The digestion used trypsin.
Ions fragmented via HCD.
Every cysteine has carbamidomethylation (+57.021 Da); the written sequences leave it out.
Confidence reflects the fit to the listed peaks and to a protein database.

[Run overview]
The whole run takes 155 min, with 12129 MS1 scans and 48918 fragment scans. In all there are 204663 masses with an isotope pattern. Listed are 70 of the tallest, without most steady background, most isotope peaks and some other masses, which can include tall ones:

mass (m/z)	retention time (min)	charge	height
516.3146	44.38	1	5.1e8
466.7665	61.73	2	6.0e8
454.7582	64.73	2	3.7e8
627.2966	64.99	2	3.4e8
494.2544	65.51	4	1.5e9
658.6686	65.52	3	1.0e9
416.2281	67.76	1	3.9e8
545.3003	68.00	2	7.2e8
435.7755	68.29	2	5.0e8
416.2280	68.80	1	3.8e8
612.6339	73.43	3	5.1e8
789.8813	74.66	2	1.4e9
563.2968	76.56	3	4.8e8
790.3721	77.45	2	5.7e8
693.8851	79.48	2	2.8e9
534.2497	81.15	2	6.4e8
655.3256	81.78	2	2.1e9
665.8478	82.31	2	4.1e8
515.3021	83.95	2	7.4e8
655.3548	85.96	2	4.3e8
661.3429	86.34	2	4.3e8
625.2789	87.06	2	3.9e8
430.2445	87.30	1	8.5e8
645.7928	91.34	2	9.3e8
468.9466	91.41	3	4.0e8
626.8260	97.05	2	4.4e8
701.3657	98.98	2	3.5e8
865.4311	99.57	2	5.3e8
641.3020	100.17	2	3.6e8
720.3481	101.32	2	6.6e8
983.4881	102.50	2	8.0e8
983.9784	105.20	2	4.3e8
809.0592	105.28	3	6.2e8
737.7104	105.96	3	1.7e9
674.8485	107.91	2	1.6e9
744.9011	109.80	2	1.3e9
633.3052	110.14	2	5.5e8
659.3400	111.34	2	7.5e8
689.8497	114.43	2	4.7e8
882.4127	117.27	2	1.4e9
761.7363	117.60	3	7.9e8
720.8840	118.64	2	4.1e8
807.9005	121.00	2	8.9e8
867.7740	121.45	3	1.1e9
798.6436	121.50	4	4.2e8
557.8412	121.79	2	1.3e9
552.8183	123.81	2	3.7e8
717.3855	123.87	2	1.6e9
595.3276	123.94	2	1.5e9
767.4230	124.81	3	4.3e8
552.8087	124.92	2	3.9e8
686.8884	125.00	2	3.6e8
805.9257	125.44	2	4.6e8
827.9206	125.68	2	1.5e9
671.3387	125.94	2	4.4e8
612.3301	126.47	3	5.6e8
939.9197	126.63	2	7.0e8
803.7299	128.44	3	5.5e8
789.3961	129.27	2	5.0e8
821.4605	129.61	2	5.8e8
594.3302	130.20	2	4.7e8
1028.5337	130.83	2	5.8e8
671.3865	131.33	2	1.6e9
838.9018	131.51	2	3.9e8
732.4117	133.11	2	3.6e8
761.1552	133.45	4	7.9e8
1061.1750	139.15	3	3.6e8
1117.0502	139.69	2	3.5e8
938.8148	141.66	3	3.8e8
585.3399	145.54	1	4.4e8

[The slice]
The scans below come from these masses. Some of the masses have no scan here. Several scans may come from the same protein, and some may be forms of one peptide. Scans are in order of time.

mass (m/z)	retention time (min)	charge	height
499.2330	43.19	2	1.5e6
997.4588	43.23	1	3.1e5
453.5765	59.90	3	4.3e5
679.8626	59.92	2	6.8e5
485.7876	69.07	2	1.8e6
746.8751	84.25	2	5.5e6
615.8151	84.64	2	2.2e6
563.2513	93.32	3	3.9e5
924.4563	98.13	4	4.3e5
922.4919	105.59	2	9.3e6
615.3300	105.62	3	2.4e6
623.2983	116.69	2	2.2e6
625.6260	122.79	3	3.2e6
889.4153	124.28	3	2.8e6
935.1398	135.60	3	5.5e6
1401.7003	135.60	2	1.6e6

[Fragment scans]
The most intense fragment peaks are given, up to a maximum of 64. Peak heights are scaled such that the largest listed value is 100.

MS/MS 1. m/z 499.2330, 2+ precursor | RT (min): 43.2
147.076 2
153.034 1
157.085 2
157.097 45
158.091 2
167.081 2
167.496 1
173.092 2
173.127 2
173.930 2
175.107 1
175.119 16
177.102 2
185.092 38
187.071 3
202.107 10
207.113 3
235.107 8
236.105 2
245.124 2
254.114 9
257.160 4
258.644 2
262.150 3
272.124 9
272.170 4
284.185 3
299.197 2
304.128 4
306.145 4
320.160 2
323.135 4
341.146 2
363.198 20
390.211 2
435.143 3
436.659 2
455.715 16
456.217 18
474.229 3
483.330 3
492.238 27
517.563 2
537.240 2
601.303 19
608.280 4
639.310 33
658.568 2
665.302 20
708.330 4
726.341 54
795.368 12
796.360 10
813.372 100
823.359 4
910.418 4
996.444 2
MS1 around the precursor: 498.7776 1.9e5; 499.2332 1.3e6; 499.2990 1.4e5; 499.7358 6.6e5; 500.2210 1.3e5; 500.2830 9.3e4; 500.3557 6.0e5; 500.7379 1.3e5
Ions assigned: 157.097 is a2, 158.091 is y1-NH3, 167.081 is b2-H2O, 175.119 is y1, 185.092 is b2, 207.113 is SF-CO internal, 235.107 is SF internal, 245.124 is y2-NH3, 254.114 is b3-H2O, 262.150 is y2, 272.124 is b3, 320.160 is y5(2+), 341.146 is b4-H2O, 363.198 is y3, 455.715 is y8(2+), 456.217 is y8(2+)+i, 474.229 is y4-H2O, 492.238 is y4, 639.310 is y5, 708.330 is y6-H2O, 726.341 is y6, 795.368 is y7-H2O, 813.372 is y7, 910.418 is y8
Matches:
  SPSSFETSR (confidence 99%)
Protein: Uncharacterized protein (Bd0647, Q6MQ38)

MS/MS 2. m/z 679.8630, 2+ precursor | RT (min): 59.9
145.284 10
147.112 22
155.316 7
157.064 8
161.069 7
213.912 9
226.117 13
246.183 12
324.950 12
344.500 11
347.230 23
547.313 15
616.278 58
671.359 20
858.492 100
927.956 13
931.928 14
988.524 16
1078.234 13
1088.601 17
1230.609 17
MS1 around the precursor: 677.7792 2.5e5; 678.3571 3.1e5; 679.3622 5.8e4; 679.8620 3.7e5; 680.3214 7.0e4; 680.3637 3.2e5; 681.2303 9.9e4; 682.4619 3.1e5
Ions assigned: 147.112 is y1, 226.117 is b2-H2O, 347.230 is y3, 547.313 is y5, 671.359 is precursor-NH3(2+), 858.492 is y8, 1230.609 is y11
Matches:
  KDQEPTLAESLK (confidence 90%)
Protein: ASP external chaperone domain-containing protein (Bd0375, Q6MQT5)

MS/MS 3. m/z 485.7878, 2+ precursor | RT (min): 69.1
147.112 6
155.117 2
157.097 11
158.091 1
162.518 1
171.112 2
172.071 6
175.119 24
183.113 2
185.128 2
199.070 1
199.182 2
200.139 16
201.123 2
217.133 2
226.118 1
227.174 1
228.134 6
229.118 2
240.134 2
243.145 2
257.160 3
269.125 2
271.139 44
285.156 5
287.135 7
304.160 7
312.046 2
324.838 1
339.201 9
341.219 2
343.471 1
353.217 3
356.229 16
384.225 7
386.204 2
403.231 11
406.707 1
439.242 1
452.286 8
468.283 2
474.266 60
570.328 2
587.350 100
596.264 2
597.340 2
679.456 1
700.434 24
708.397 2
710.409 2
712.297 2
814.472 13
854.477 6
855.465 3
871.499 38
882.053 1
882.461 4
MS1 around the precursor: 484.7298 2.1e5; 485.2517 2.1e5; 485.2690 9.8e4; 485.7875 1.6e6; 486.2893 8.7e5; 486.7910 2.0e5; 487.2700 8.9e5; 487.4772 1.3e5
Ions assigned: 157.097 is b2, 158.091 is y1-NH3, 171.112 is AV internal, 172.071 is GN internal, 175.119 is y1, 185.128 is IA internal, 199.182 is II-CO internal, 200.139 is NI-CO internal, 201.123 is VE-CO internal, 227.174 is II internal, 228.134 is NI internal, 229.118 is VE internal, 243.145 is a3, 271.139 is b3, 285.156 is GNI internal, 287.135 is y2-NH3, 304.160 is y2, 341.219 is NII internal, 356.229 is a4, 384.225 is b4, 386.204 is y3-NH3, 403.231 is y3, 474.266 is y4, 570.328 is y5-NH3, 587.350 is y5, 700.434 is y6, 814.472 is y7, 854.477 is y8-NH3, 871.499 is y8
Matches:
  VGNIIAVER (confidence 99%)
Protein: Uncharacterized protein (Bd0647, Q6MQ38)

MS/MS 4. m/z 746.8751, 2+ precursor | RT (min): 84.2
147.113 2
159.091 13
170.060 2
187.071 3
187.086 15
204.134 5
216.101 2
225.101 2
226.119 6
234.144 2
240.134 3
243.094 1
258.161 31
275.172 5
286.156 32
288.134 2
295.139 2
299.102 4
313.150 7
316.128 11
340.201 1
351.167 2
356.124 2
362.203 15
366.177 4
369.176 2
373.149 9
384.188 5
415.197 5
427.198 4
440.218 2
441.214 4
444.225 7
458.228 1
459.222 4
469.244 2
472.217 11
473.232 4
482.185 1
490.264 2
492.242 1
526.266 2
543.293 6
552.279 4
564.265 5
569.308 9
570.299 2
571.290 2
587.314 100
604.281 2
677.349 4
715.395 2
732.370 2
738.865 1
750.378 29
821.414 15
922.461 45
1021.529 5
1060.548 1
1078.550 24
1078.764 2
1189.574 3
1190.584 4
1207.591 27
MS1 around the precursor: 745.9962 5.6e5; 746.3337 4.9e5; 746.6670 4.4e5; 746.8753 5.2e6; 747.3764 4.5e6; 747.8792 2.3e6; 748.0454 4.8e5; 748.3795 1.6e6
Ions assigned: 147.113 is y1, 159.091 is immonium W, 187.071 is EG internal, 204.134 is y2, 226.119 is PQ internal, 258.161 is a2, 275.172 is y3, 286.156 is b2, 288.134 is WE-CO internal, 295.139 is PQS-H2O internal, 313.150 is PQS internal, 316.128 is WE internal, 362.203 is y4, 373.149 is WEG internal, 384.188 is PQSA internal, 415.197 is b3, 444.225 is a4, 472.217 is b4, 473.232 is y5-NH3, 490.264 is y5, 543.293 is a5, 569.308 is y6-H2O, 571.290 is b5, 587.314 is y6, 732.370 is y7-H2O, 750.378 is y7, 821.414 is y8, 922.461 is y9, 1021.529 is y10, 1060.548 is y11-H2O, 1078.550 is y11, 1189.574 is y12-H2O, 1190.584 is y12-H2O+i, 1207.591 is y12
Matches:
  VWEGVTAYPQSAGK (confidence 99%)
Protein: ASP external chaperone domain-containing protein (Bd0375, Q6MQT5)

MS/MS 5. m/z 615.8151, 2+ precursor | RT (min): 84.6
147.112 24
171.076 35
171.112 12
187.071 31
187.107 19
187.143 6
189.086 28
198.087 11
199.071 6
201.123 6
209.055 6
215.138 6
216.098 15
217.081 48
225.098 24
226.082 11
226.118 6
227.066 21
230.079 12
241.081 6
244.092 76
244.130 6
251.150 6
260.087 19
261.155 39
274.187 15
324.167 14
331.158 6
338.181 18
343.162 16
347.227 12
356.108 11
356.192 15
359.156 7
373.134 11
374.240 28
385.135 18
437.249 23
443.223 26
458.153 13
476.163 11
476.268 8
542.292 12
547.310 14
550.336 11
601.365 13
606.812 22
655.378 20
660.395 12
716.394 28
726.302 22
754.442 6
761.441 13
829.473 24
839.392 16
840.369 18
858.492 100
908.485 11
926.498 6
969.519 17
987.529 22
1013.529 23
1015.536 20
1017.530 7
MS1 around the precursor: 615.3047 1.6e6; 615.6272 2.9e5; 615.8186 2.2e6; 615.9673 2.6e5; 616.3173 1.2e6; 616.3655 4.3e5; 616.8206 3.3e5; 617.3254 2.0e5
Compared with scan 2, this peptide measures about 128.10 Da lighter. Recurring here: that scan's y1, y3, y5 and y8.
Ions assigned: 147.112 is y1, 216.098 is a2, 226.082 is b2-H2O, 227.066 is b2-NH3, 244.092 is b2, 347.227 is y3, 356.108 is b3-NH3, 373.134 is b3, 476.268 is y4, 547.310 is y5, 606.812 is precursor-H2O(2+), 660.395 is y6, 761.441 is y7, 858.492 is y8, 969.519 is y9-H2O, 987.529 is y9
Matches:
  DQEPTLAESLK (confidence 99%)
Protein: ASP external chaperone domain-containing protein (Bd0375, Q6MQT5)

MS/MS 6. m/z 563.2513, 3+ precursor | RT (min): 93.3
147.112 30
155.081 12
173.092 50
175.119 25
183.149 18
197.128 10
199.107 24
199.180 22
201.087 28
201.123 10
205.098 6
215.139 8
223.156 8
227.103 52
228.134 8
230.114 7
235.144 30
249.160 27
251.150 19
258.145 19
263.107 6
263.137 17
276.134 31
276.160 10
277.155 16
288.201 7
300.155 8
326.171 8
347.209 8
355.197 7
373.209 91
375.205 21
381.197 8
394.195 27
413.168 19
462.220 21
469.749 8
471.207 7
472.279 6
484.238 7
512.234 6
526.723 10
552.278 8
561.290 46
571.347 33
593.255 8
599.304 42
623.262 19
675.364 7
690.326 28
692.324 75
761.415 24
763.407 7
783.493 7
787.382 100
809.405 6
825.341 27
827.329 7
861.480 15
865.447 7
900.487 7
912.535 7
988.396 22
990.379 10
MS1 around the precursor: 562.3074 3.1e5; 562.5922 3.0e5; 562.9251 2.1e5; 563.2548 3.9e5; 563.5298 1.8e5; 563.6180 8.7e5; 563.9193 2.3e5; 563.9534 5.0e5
Ions assigned: no ion series assigned
Matches: no reliable match
Some peaks fit a peptide that may have been co-isolated: DGKYEVPLPEVGEEK/3 at m/z 563.62, with 147.112 is y1, 462.220 is y4, 561.290 is y5, 593.255 is b5, 690.326 is y6, 692.324 is b6, 787.382 is y7

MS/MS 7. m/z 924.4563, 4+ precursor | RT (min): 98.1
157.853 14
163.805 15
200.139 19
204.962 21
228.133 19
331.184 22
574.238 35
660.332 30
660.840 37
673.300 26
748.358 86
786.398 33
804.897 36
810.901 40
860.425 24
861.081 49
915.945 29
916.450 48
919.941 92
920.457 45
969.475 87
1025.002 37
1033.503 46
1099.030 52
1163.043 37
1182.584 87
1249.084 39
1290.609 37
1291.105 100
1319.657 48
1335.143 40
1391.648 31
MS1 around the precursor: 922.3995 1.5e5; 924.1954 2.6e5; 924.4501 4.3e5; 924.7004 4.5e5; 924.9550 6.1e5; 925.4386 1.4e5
Ions assigned: 200.139 is QV-CO internal, 228.133 is QV internal, 574.238 is b5, 748.358 is y13(2+), 786.398 is b7, 804.897 is y14(2+), 860.425 is y15-H2O(2+), 919.941 is y16(2+), 969.475 is y17(2+), 1025.002 is y18-NH3(2+), 1033.503 is y18(2+), 1099.030 is y19(2+), 1163.043 is y20(2+), 1290.609 is y23(2+), 1291.105 is y23(2+)+i
Matches:
  LSEEDIVLQSPSAQMQVTEIPSHGQNQAEESRR via the M+1 peak (confidence 90%)
Protein: ASP external chaperone domain-containing protein (Bd0375, Q6MQT5)

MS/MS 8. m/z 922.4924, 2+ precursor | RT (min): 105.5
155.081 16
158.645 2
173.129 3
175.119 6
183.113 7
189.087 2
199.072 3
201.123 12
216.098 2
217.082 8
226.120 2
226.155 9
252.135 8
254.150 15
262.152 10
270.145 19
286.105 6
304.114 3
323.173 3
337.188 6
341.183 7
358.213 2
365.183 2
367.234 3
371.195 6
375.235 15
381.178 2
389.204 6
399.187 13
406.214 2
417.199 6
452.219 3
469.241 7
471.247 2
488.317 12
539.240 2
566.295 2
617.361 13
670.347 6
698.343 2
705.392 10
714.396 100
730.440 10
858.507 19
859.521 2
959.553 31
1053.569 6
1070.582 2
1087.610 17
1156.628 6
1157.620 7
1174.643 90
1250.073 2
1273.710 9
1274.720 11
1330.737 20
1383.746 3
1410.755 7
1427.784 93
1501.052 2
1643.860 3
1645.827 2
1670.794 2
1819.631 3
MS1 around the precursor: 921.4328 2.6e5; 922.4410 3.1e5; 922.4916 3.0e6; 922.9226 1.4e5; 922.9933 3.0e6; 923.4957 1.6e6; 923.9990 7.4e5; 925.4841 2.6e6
Ions assigned: 155.081 is PG internal, 173.129 is a2, 175.119 is y1, 183.113 is b2-H2O, 189.087 is SE-CO internal, 199.072 is SE-H2O internal, 201.123 is b2, 216.098 is SQ internal, 217.082 is SE internal, 254.150 is PGV internal, 262.152 is y2, 270.145 is b3-H2O, 286.105 is SSE-H2O internal, 304.114 is SSE internal, 341.183 is PGVS internal, 358.213 is y3-NH3, 371.195 is QLE internal, 375.235 is y3, 389.204 is a4, 399.187 is b4-H2O, 417.199 is b4, 469.241 is PGVSQ internal, 488.317 is y4, 617.361 is y5, 670.347 is b7, 705.392 is y13-H2O(2+), 714.396 is y13(2+), 730.440 is y6, 858.507 is y7, 959.553 is y8, 1070.582 is y9-NH3, 1087.610 is y9, 1156.628 is y10-H2O, 1157.620 is y10-NH3, 1174.643 is y10, 1273.710 is y11, 1274.720 is y11+i, 1330.737 is y12, 1410.755 is y13-NH3, 1427.784 is y13, 1643.860 is y15
Matches:
  LSSEPGVSQTQLEILSR (confidence 99%)
Protein: ASP external chaperone domain-containing protein (Bd0375, Q6MQT5)

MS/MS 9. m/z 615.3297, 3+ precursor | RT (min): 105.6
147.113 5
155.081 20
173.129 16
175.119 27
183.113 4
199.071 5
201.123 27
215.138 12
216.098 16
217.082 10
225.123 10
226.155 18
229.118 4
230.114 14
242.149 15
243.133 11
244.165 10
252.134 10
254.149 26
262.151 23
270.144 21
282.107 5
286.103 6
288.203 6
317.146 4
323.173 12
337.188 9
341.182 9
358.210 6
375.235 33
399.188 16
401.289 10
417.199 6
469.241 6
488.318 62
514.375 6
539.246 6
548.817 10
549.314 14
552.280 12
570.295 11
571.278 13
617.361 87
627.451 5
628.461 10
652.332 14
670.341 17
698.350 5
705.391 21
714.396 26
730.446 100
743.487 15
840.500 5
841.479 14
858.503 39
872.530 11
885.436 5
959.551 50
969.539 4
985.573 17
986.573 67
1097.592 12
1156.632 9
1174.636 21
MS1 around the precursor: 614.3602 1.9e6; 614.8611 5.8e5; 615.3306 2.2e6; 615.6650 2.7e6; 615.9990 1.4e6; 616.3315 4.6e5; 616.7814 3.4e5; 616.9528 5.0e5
Same neutral mass as scan 8, in a different charge state and at about the same time. Recurring here: scan 8's y3, y4, y5, y6, y7, y8, y10 and y13(2+).
Ions assigned: 155.081 is PG internal, 173.129 is a2, 175.119 is y1, 183.113 is b2-H2O, 199.071 is SE-H2O internal, 201.123 is b2, 215.138 is LE-CO internal, 216.098 is SQ internal, 217.082 is SE internal, 225.123 is LE-H2O internal, 230.114 is QT internal, 243.133 is LE internal, 254.149 is PGV internal, 262.151 is y2, 270.144 is b3-H2O, 317.146 is SQT internal, 341.182 is PGVS internal, 358.210 is y3-NH3, 375.235 is y3, 399.188 is b4-H2O, 417.199 is b4, 469.241 is PGVSQ internal, 488.318 is y4, 617.361 is y5, 652.332 is b7-H2O, 670.341 is b7, 705.391 is y13-H2O(2+), 714.396 is y13(2+), 730.446 is y6, 840.500 is y7-H2O, 841.479 is y7-NH3, 858.503 is y7, 885.436 is b9, 959.551 is y8, 1156.632 is y10-H2O, 1174.636 is y10
Matches:
  LSSEPGVSQTQLEILSR (confidence 99%)
Protein: ASP external chaperone domain-containing protein (Bd0375, Q6MQT5)
Looks chimeric with: IQNEDLIILR/2 at m/z 613.86, with 242.149 is b2, 288.203 is y2, 401.289 is y3, 514.375 is y4, 627.451 is y5, 985.573 is y8

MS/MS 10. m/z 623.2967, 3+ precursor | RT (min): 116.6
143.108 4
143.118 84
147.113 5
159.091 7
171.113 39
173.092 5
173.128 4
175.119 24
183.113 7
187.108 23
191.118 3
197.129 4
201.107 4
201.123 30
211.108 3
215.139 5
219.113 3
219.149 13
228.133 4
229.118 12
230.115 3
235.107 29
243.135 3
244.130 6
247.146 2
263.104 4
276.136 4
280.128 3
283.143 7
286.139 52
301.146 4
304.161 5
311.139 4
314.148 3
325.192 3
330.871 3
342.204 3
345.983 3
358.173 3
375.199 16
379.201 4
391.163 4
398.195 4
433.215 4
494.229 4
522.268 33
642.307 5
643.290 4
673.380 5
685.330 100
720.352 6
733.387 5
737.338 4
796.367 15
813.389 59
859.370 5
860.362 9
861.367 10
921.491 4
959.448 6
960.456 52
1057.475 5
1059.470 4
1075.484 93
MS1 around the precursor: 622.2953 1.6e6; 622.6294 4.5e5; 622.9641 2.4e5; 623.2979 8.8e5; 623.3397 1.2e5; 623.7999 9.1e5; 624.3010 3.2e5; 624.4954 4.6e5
Ions assigned: no ion series assigned
Matches: none found
Some peaks fit a peptide that may have been co-isolated: GIDFQYFAER/2 at m/z 623.30, with 171.113 is b2, 175.119 is y1, 286.139 is b3, 304.161 is y2, 375.199 is y3, 522.268 is y4, 685.330 is y5, 813.389 is y6, 960.456 is y7, 1075.484 is y8

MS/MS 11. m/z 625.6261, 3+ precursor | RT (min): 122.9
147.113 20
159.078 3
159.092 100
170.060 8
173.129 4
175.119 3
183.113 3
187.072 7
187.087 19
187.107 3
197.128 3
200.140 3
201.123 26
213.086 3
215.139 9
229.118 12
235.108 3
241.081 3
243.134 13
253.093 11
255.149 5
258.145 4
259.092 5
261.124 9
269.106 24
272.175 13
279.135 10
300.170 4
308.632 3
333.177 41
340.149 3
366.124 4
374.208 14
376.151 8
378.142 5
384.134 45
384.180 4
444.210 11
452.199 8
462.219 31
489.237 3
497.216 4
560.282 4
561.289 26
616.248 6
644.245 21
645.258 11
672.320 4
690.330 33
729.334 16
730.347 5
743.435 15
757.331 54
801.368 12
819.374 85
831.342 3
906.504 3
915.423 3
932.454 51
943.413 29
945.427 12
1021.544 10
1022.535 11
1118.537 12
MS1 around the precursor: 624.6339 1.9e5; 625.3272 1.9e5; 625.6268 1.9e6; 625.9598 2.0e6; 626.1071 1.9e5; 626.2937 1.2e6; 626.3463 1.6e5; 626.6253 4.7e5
Ions assigned: no ion series assigned
Matches: no peptide assigned

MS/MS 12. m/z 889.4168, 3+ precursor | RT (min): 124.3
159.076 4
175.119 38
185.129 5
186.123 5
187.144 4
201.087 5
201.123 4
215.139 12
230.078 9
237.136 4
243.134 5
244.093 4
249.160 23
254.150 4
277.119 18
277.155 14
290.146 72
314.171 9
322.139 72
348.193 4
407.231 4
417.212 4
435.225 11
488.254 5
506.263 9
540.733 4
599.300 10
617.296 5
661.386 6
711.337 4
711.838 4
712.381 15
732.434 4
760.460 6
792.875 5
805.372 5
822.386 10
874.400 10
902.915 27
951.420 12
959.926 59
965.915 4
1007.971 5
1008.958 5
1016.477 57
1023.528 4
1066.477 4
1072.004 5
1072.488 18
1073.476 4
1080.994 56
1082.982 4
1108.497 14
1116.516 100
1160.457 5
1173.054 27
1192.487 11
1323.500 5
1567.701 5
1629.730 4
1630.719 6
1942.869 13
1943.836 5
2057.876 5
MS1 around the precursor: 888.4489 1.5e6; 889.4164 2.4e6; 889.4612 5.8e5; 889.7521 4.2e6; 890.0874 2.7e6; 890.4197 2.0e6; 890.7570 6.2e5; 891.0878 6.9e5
Ions assigned: 159.076 is b2, 175.119 is y1, 185.129 is LA internal, 201.087 is AE internal, 215.139 is EI-CO internal, 243.134 is EI internal, 249.160 is YL-CO internal, 277.155 is YL internal, 290.146 is y2, 314.171 is LAE internal, 322.139 is b3, 348.193 is AYL internal, 407.231 is a4, 417.212 is b4-H2O, 435.225 is b4, 488.254 is b5-H2O, 506.263 is b5, 540.733 is y9(2+), 617.296 is b6-H2O, 711.337 is y12(2+), 711.838 is y12(2+)+i, 792.875 is y13(2+), 822.386 is y7, 874.400 is y14(2+), 902.915 is y15(2+), 951.420 is y8, 959.926 is y16(2+), 1007.971 is y17-NH3(2+), 1016.477 is y17(2+), 1072.004 is y18-H2O(2+), 1072.488 is y18-NH3(2+), 1080.994 is y18(2+), 1116.516 is y19(2+), 1173.054 is y20(2+), 1192.487 is y10-NH3, 1567.701 is y13-NH3
Matches:
  SAYLAEINGYYLVEEEGFRGDDR (confidence 99%)
Protein: ASP external chaperone domain-containing protein (Bd0375, Q6MQT5)

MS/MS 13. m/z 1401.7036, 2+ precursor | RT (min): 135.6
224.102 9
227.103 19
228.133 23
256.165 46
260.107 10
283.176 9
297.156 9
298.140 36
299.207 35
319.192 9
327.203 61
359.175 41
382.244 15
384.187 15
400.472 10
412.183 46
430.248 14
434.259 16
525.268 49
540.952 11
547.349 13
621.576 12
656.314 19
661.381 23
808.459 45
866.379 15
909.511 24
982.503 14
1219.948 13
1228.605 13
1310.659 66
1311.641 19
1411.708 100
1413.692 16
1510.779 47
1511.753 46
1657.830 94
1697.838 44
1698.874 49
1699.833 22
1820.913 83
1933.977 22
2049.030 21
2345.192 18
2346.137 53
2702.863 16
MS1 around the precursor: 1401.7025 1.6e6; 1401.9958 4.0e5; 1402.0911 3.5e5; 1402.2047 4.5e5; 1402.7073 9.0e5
Ions assigned: 227.103 is PE internal, 228.133 is NL internal, 256.165 is b3, 260.107 is GAM internal, 298.140 is PEA internal, 299.207 is a4, 327.203 is b4, 359.175 is VGAM internal, 412.183 is PEAN internal, 434.259 is y4, 525.268 is PEANL internal, 547.349 is y5, 661.381 is y6, 808.459 is y7, 909.511 is y8, 982.503 is b10, 1310.659 is y12, 1411.708 is y13, 1510.779 is y14, 1657.830 is y15, 1820.913 is y16, 1933.977 is y17, 2345.192 is y21
Matches:
  VVGAMPEANLYFVTSAQDTFNLSSLK (confidence 99%)
Protein: ASP external chaperone domain-containing protein (Bd0375, Q6MQT5)

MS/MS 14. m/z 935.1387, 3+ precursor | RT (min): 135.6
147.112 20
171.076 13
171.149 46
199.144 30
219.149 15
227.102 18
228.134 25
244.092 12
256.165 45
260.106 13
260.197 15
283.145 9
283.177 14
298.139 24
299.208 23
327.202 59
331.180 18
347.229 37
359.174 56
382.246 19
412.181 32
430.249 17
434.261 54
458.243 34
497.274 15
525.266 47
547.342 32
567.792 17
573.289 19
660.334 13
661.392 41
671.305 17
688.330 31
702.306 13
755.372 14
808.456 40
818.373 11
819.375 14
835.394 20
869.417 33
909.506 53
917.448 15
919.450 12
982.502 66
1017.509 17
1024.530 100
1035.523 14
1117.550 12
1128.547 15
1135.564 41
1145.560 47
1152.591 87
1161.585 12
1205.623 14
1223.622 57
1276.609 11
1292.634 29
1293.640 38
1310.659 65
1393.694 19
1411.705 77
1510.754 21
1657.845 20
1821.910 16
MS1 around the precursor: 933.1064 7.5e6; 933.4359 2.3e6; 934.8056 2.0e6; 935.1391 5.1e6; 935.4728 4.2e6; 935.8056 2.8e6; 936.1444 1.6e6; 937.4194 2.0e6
Ions assigned: 147.112 is y1, 171.149 is a2, 199.144 is b2, 227.102 is PE internal, 228.134 is NL internal, 244.092 is QD internal, 256.165 is b3, 260.106 is GAM internal, 260.197 is y2, 298.139 is PEA internal, 299.208 is a4, 327.202 is b4, 347.229 is y3, 359.174 is VGAM internal, 412.181 is PEAN internal, 430.249 is a5, 434.261 is y4, 458.243 is b5, 525.266 is PEANL internal, 547.342 is y5, 567.792 is y10-H2O(2+), 661.392 is y6, 688.330 is PEANLY internal, 755.372 is b8, 808.456 is y7, 869.417 is b9, 909.506 is y8, 982.502 is b10, 1024.530 is y9, 1128.547 is b11-NH3, 1135.564 is y10-NH3, 1145.560 is b11, 1152.591 is y10, 1205.623 is y11-H2O, 1223.622 is y11, 1292.634 is b12, 1293.640 is y12-NH3, 1310.659 is y12, 1393.694 is y13-H2O, 1411.705 is y13, 1657.845 is y15
Matches:
  VVGAMPEANLYFVTSAQDTFNLSSLK via the M+1 peak (confidence 99%)
Protein: ASP external chaperone domain-containing protein (Bd0375, Q6MQT5)

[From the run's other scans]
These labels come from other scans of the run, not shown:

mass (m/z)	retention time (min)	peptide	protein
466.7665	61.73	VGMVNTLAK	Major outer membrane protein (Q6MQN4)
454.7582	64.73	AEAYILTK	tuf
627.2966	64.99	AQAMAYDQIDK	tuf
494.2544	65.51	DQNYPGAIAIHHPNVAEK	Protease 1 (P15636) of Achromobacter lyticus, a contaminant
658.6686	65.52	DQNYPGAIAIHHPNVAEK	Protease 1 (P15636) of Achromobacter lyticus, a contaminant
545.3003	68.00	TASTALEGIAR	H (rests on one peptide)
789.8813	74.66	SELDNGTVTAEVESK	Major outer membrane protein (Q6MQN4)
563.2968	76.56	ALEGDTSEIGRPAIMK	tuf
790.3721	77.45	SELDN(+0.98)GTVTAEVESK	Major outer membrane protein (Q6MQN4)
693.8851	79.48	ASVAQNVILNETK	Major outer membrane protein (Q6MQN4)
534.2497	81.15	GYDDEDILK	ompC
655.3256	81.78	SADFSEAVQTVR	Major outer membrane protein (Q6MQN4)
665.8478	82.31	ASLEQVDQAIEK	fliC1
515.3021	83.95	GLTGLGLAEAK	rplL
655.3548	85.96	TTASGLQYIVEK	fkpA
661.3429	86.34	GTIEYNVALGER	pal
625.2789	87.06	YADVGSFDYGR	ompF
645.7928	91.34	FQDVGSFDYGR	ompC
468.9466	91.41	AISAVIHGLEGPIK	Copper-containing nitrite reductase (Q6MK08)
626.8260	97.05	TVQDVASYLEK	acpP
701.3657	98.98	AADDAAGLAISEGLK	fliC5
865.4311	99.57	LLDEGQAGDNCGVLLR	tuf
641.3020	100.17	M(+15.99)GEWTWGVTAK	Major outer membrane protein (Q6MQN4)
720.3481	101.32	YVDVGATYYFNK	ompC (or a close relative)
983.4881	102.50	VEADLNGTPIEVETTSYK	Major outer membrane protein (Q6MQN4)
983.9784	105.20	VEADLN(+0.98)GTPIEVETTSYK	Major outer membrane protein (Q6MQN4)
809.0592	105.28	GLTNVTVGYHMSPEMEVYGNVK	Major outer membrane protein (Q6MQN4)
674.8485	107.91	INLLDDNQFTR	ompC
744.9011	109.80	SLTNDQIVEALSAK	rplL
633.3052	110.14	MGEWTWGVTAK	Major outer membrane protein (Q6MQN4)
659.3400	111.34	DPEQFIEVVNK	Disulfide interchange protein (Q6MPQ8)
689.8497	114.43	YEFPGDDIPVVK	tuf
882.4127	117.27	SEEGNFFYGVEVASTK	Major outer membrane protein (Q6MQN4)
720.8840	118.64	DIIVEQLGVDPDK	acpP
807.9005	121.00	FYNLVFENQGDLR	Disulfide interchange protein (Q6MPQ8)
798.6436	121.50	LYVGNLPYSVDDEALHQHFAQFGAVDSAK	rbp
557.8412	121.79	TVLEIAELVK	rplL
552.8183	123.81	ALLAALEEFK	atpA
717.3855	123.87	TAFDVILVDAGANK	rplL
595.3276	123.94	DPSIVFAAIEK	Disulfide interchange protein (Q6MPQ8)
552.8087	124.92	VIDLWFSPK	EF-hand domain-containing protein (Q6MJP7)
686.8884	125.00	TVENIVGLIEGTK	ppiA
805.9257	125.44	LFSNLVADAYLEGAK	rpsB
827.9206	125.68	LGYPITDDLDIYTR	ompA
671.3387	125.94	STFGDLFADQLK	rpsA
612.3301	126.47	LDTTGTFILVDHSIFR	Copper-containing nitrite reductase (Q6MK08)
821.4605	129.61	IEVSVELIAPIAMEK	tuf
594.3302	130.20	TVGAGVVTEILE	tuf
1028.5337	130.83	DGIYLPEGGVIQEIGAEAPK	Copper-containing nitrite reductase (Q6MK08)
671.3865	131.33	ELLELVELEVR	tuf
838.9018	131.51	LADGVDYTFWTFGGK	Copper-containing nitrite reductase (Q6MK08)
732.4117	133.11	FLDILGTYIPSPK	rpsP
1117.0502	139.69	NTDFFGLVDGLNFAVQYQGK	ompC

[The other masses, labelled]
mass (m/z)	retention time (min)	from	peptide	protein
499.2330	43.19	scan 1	SPSSFETSR	Uncharacterized protein (Q6MQ38)
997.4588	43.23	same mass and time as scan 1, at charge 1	SPSSFETSR	Uncharacterized protein (Q6MQ38)
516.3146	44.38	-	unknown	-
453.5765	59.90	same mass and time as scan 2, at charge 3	KDQEPTLAESLK	ASP external chaperone domain-containing protein (Q6MQT5)
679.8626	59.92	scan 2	KDQEPTLAESLK	ASP external chaperone domain-containing protein (Q6MQT5)
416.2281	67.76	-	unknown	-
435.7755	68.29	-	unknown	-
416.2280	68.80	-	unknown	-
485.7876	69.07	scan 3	VGNIIAVER	Uncharacterized protein (Q6MQ38)
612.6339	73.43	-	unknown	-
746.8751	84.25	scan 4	VWEGVTAYPQSAGK	ASP external chaperone domain-containing protein (Q6MQT5)
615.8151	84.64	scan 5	DQEPTLAESLK	ASP external chaperone domain-containing protein (Q6MQT5)
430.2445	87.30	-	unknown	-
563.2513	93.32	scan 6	unknown	-
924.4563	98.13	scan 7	LSEEDIVLQSPSAQMQVTEIPSHGQNQAEESRR via the M+1 peak	ASP external chaperone domain-containing protein (Q6MQT5)
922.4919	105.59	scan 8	LSSEPGVSQTQLEILSR	ASP external chaperone domain-containing protein (Q6MQT5)
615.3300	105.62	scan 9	LSSEPGVSQTQLEILSR	ASP external chaperone domain-containing protein (Q6MQT5)
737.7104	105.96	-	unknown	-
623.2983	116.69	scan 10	unknown	-
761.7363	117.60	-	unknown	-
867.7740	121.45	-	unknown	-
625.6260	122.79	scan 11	unknown	-
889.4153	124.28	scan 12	SAYLAEINGYYLVEEEGFRGDDR	ASP external chaperone domain-containing protein (Q6MQT5)
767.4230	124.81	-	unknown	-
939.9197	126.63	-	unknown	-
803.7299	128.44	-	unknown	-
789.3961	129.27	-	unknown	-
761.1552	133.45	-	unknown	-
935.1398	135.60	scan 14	VVGAMPEANLYFVTSAQDTFNLSSLK via the M+1 peak	ASP external chaperone domain-containing protein (Q6MQT5)
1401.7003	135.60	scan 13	VVGAMPEANLYFVTSAQDTFNLSSLK	ASP external chaperone domain-containing protein (Q6MQT5)
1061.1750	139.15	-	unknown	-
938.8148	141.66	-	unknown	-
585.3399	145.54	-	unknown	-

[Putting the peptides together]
- Scans 1 and 3: 2 peptides of Uncharacterized protein (Bd0647, Q6MQ38). These scans cover residues 23-31 and 102-110 of its 131 residues.
- Scans 2, 4, 5, 7, 8, 9, 12, 13 and 14: 7 peptides of ASP external chaperone domain-containing protein (Bd0375, Q6MQT5). These scans cover residues 25-36, 49-81, 113-126, 128-150, 196-221 and 224-240 of its 245 residues.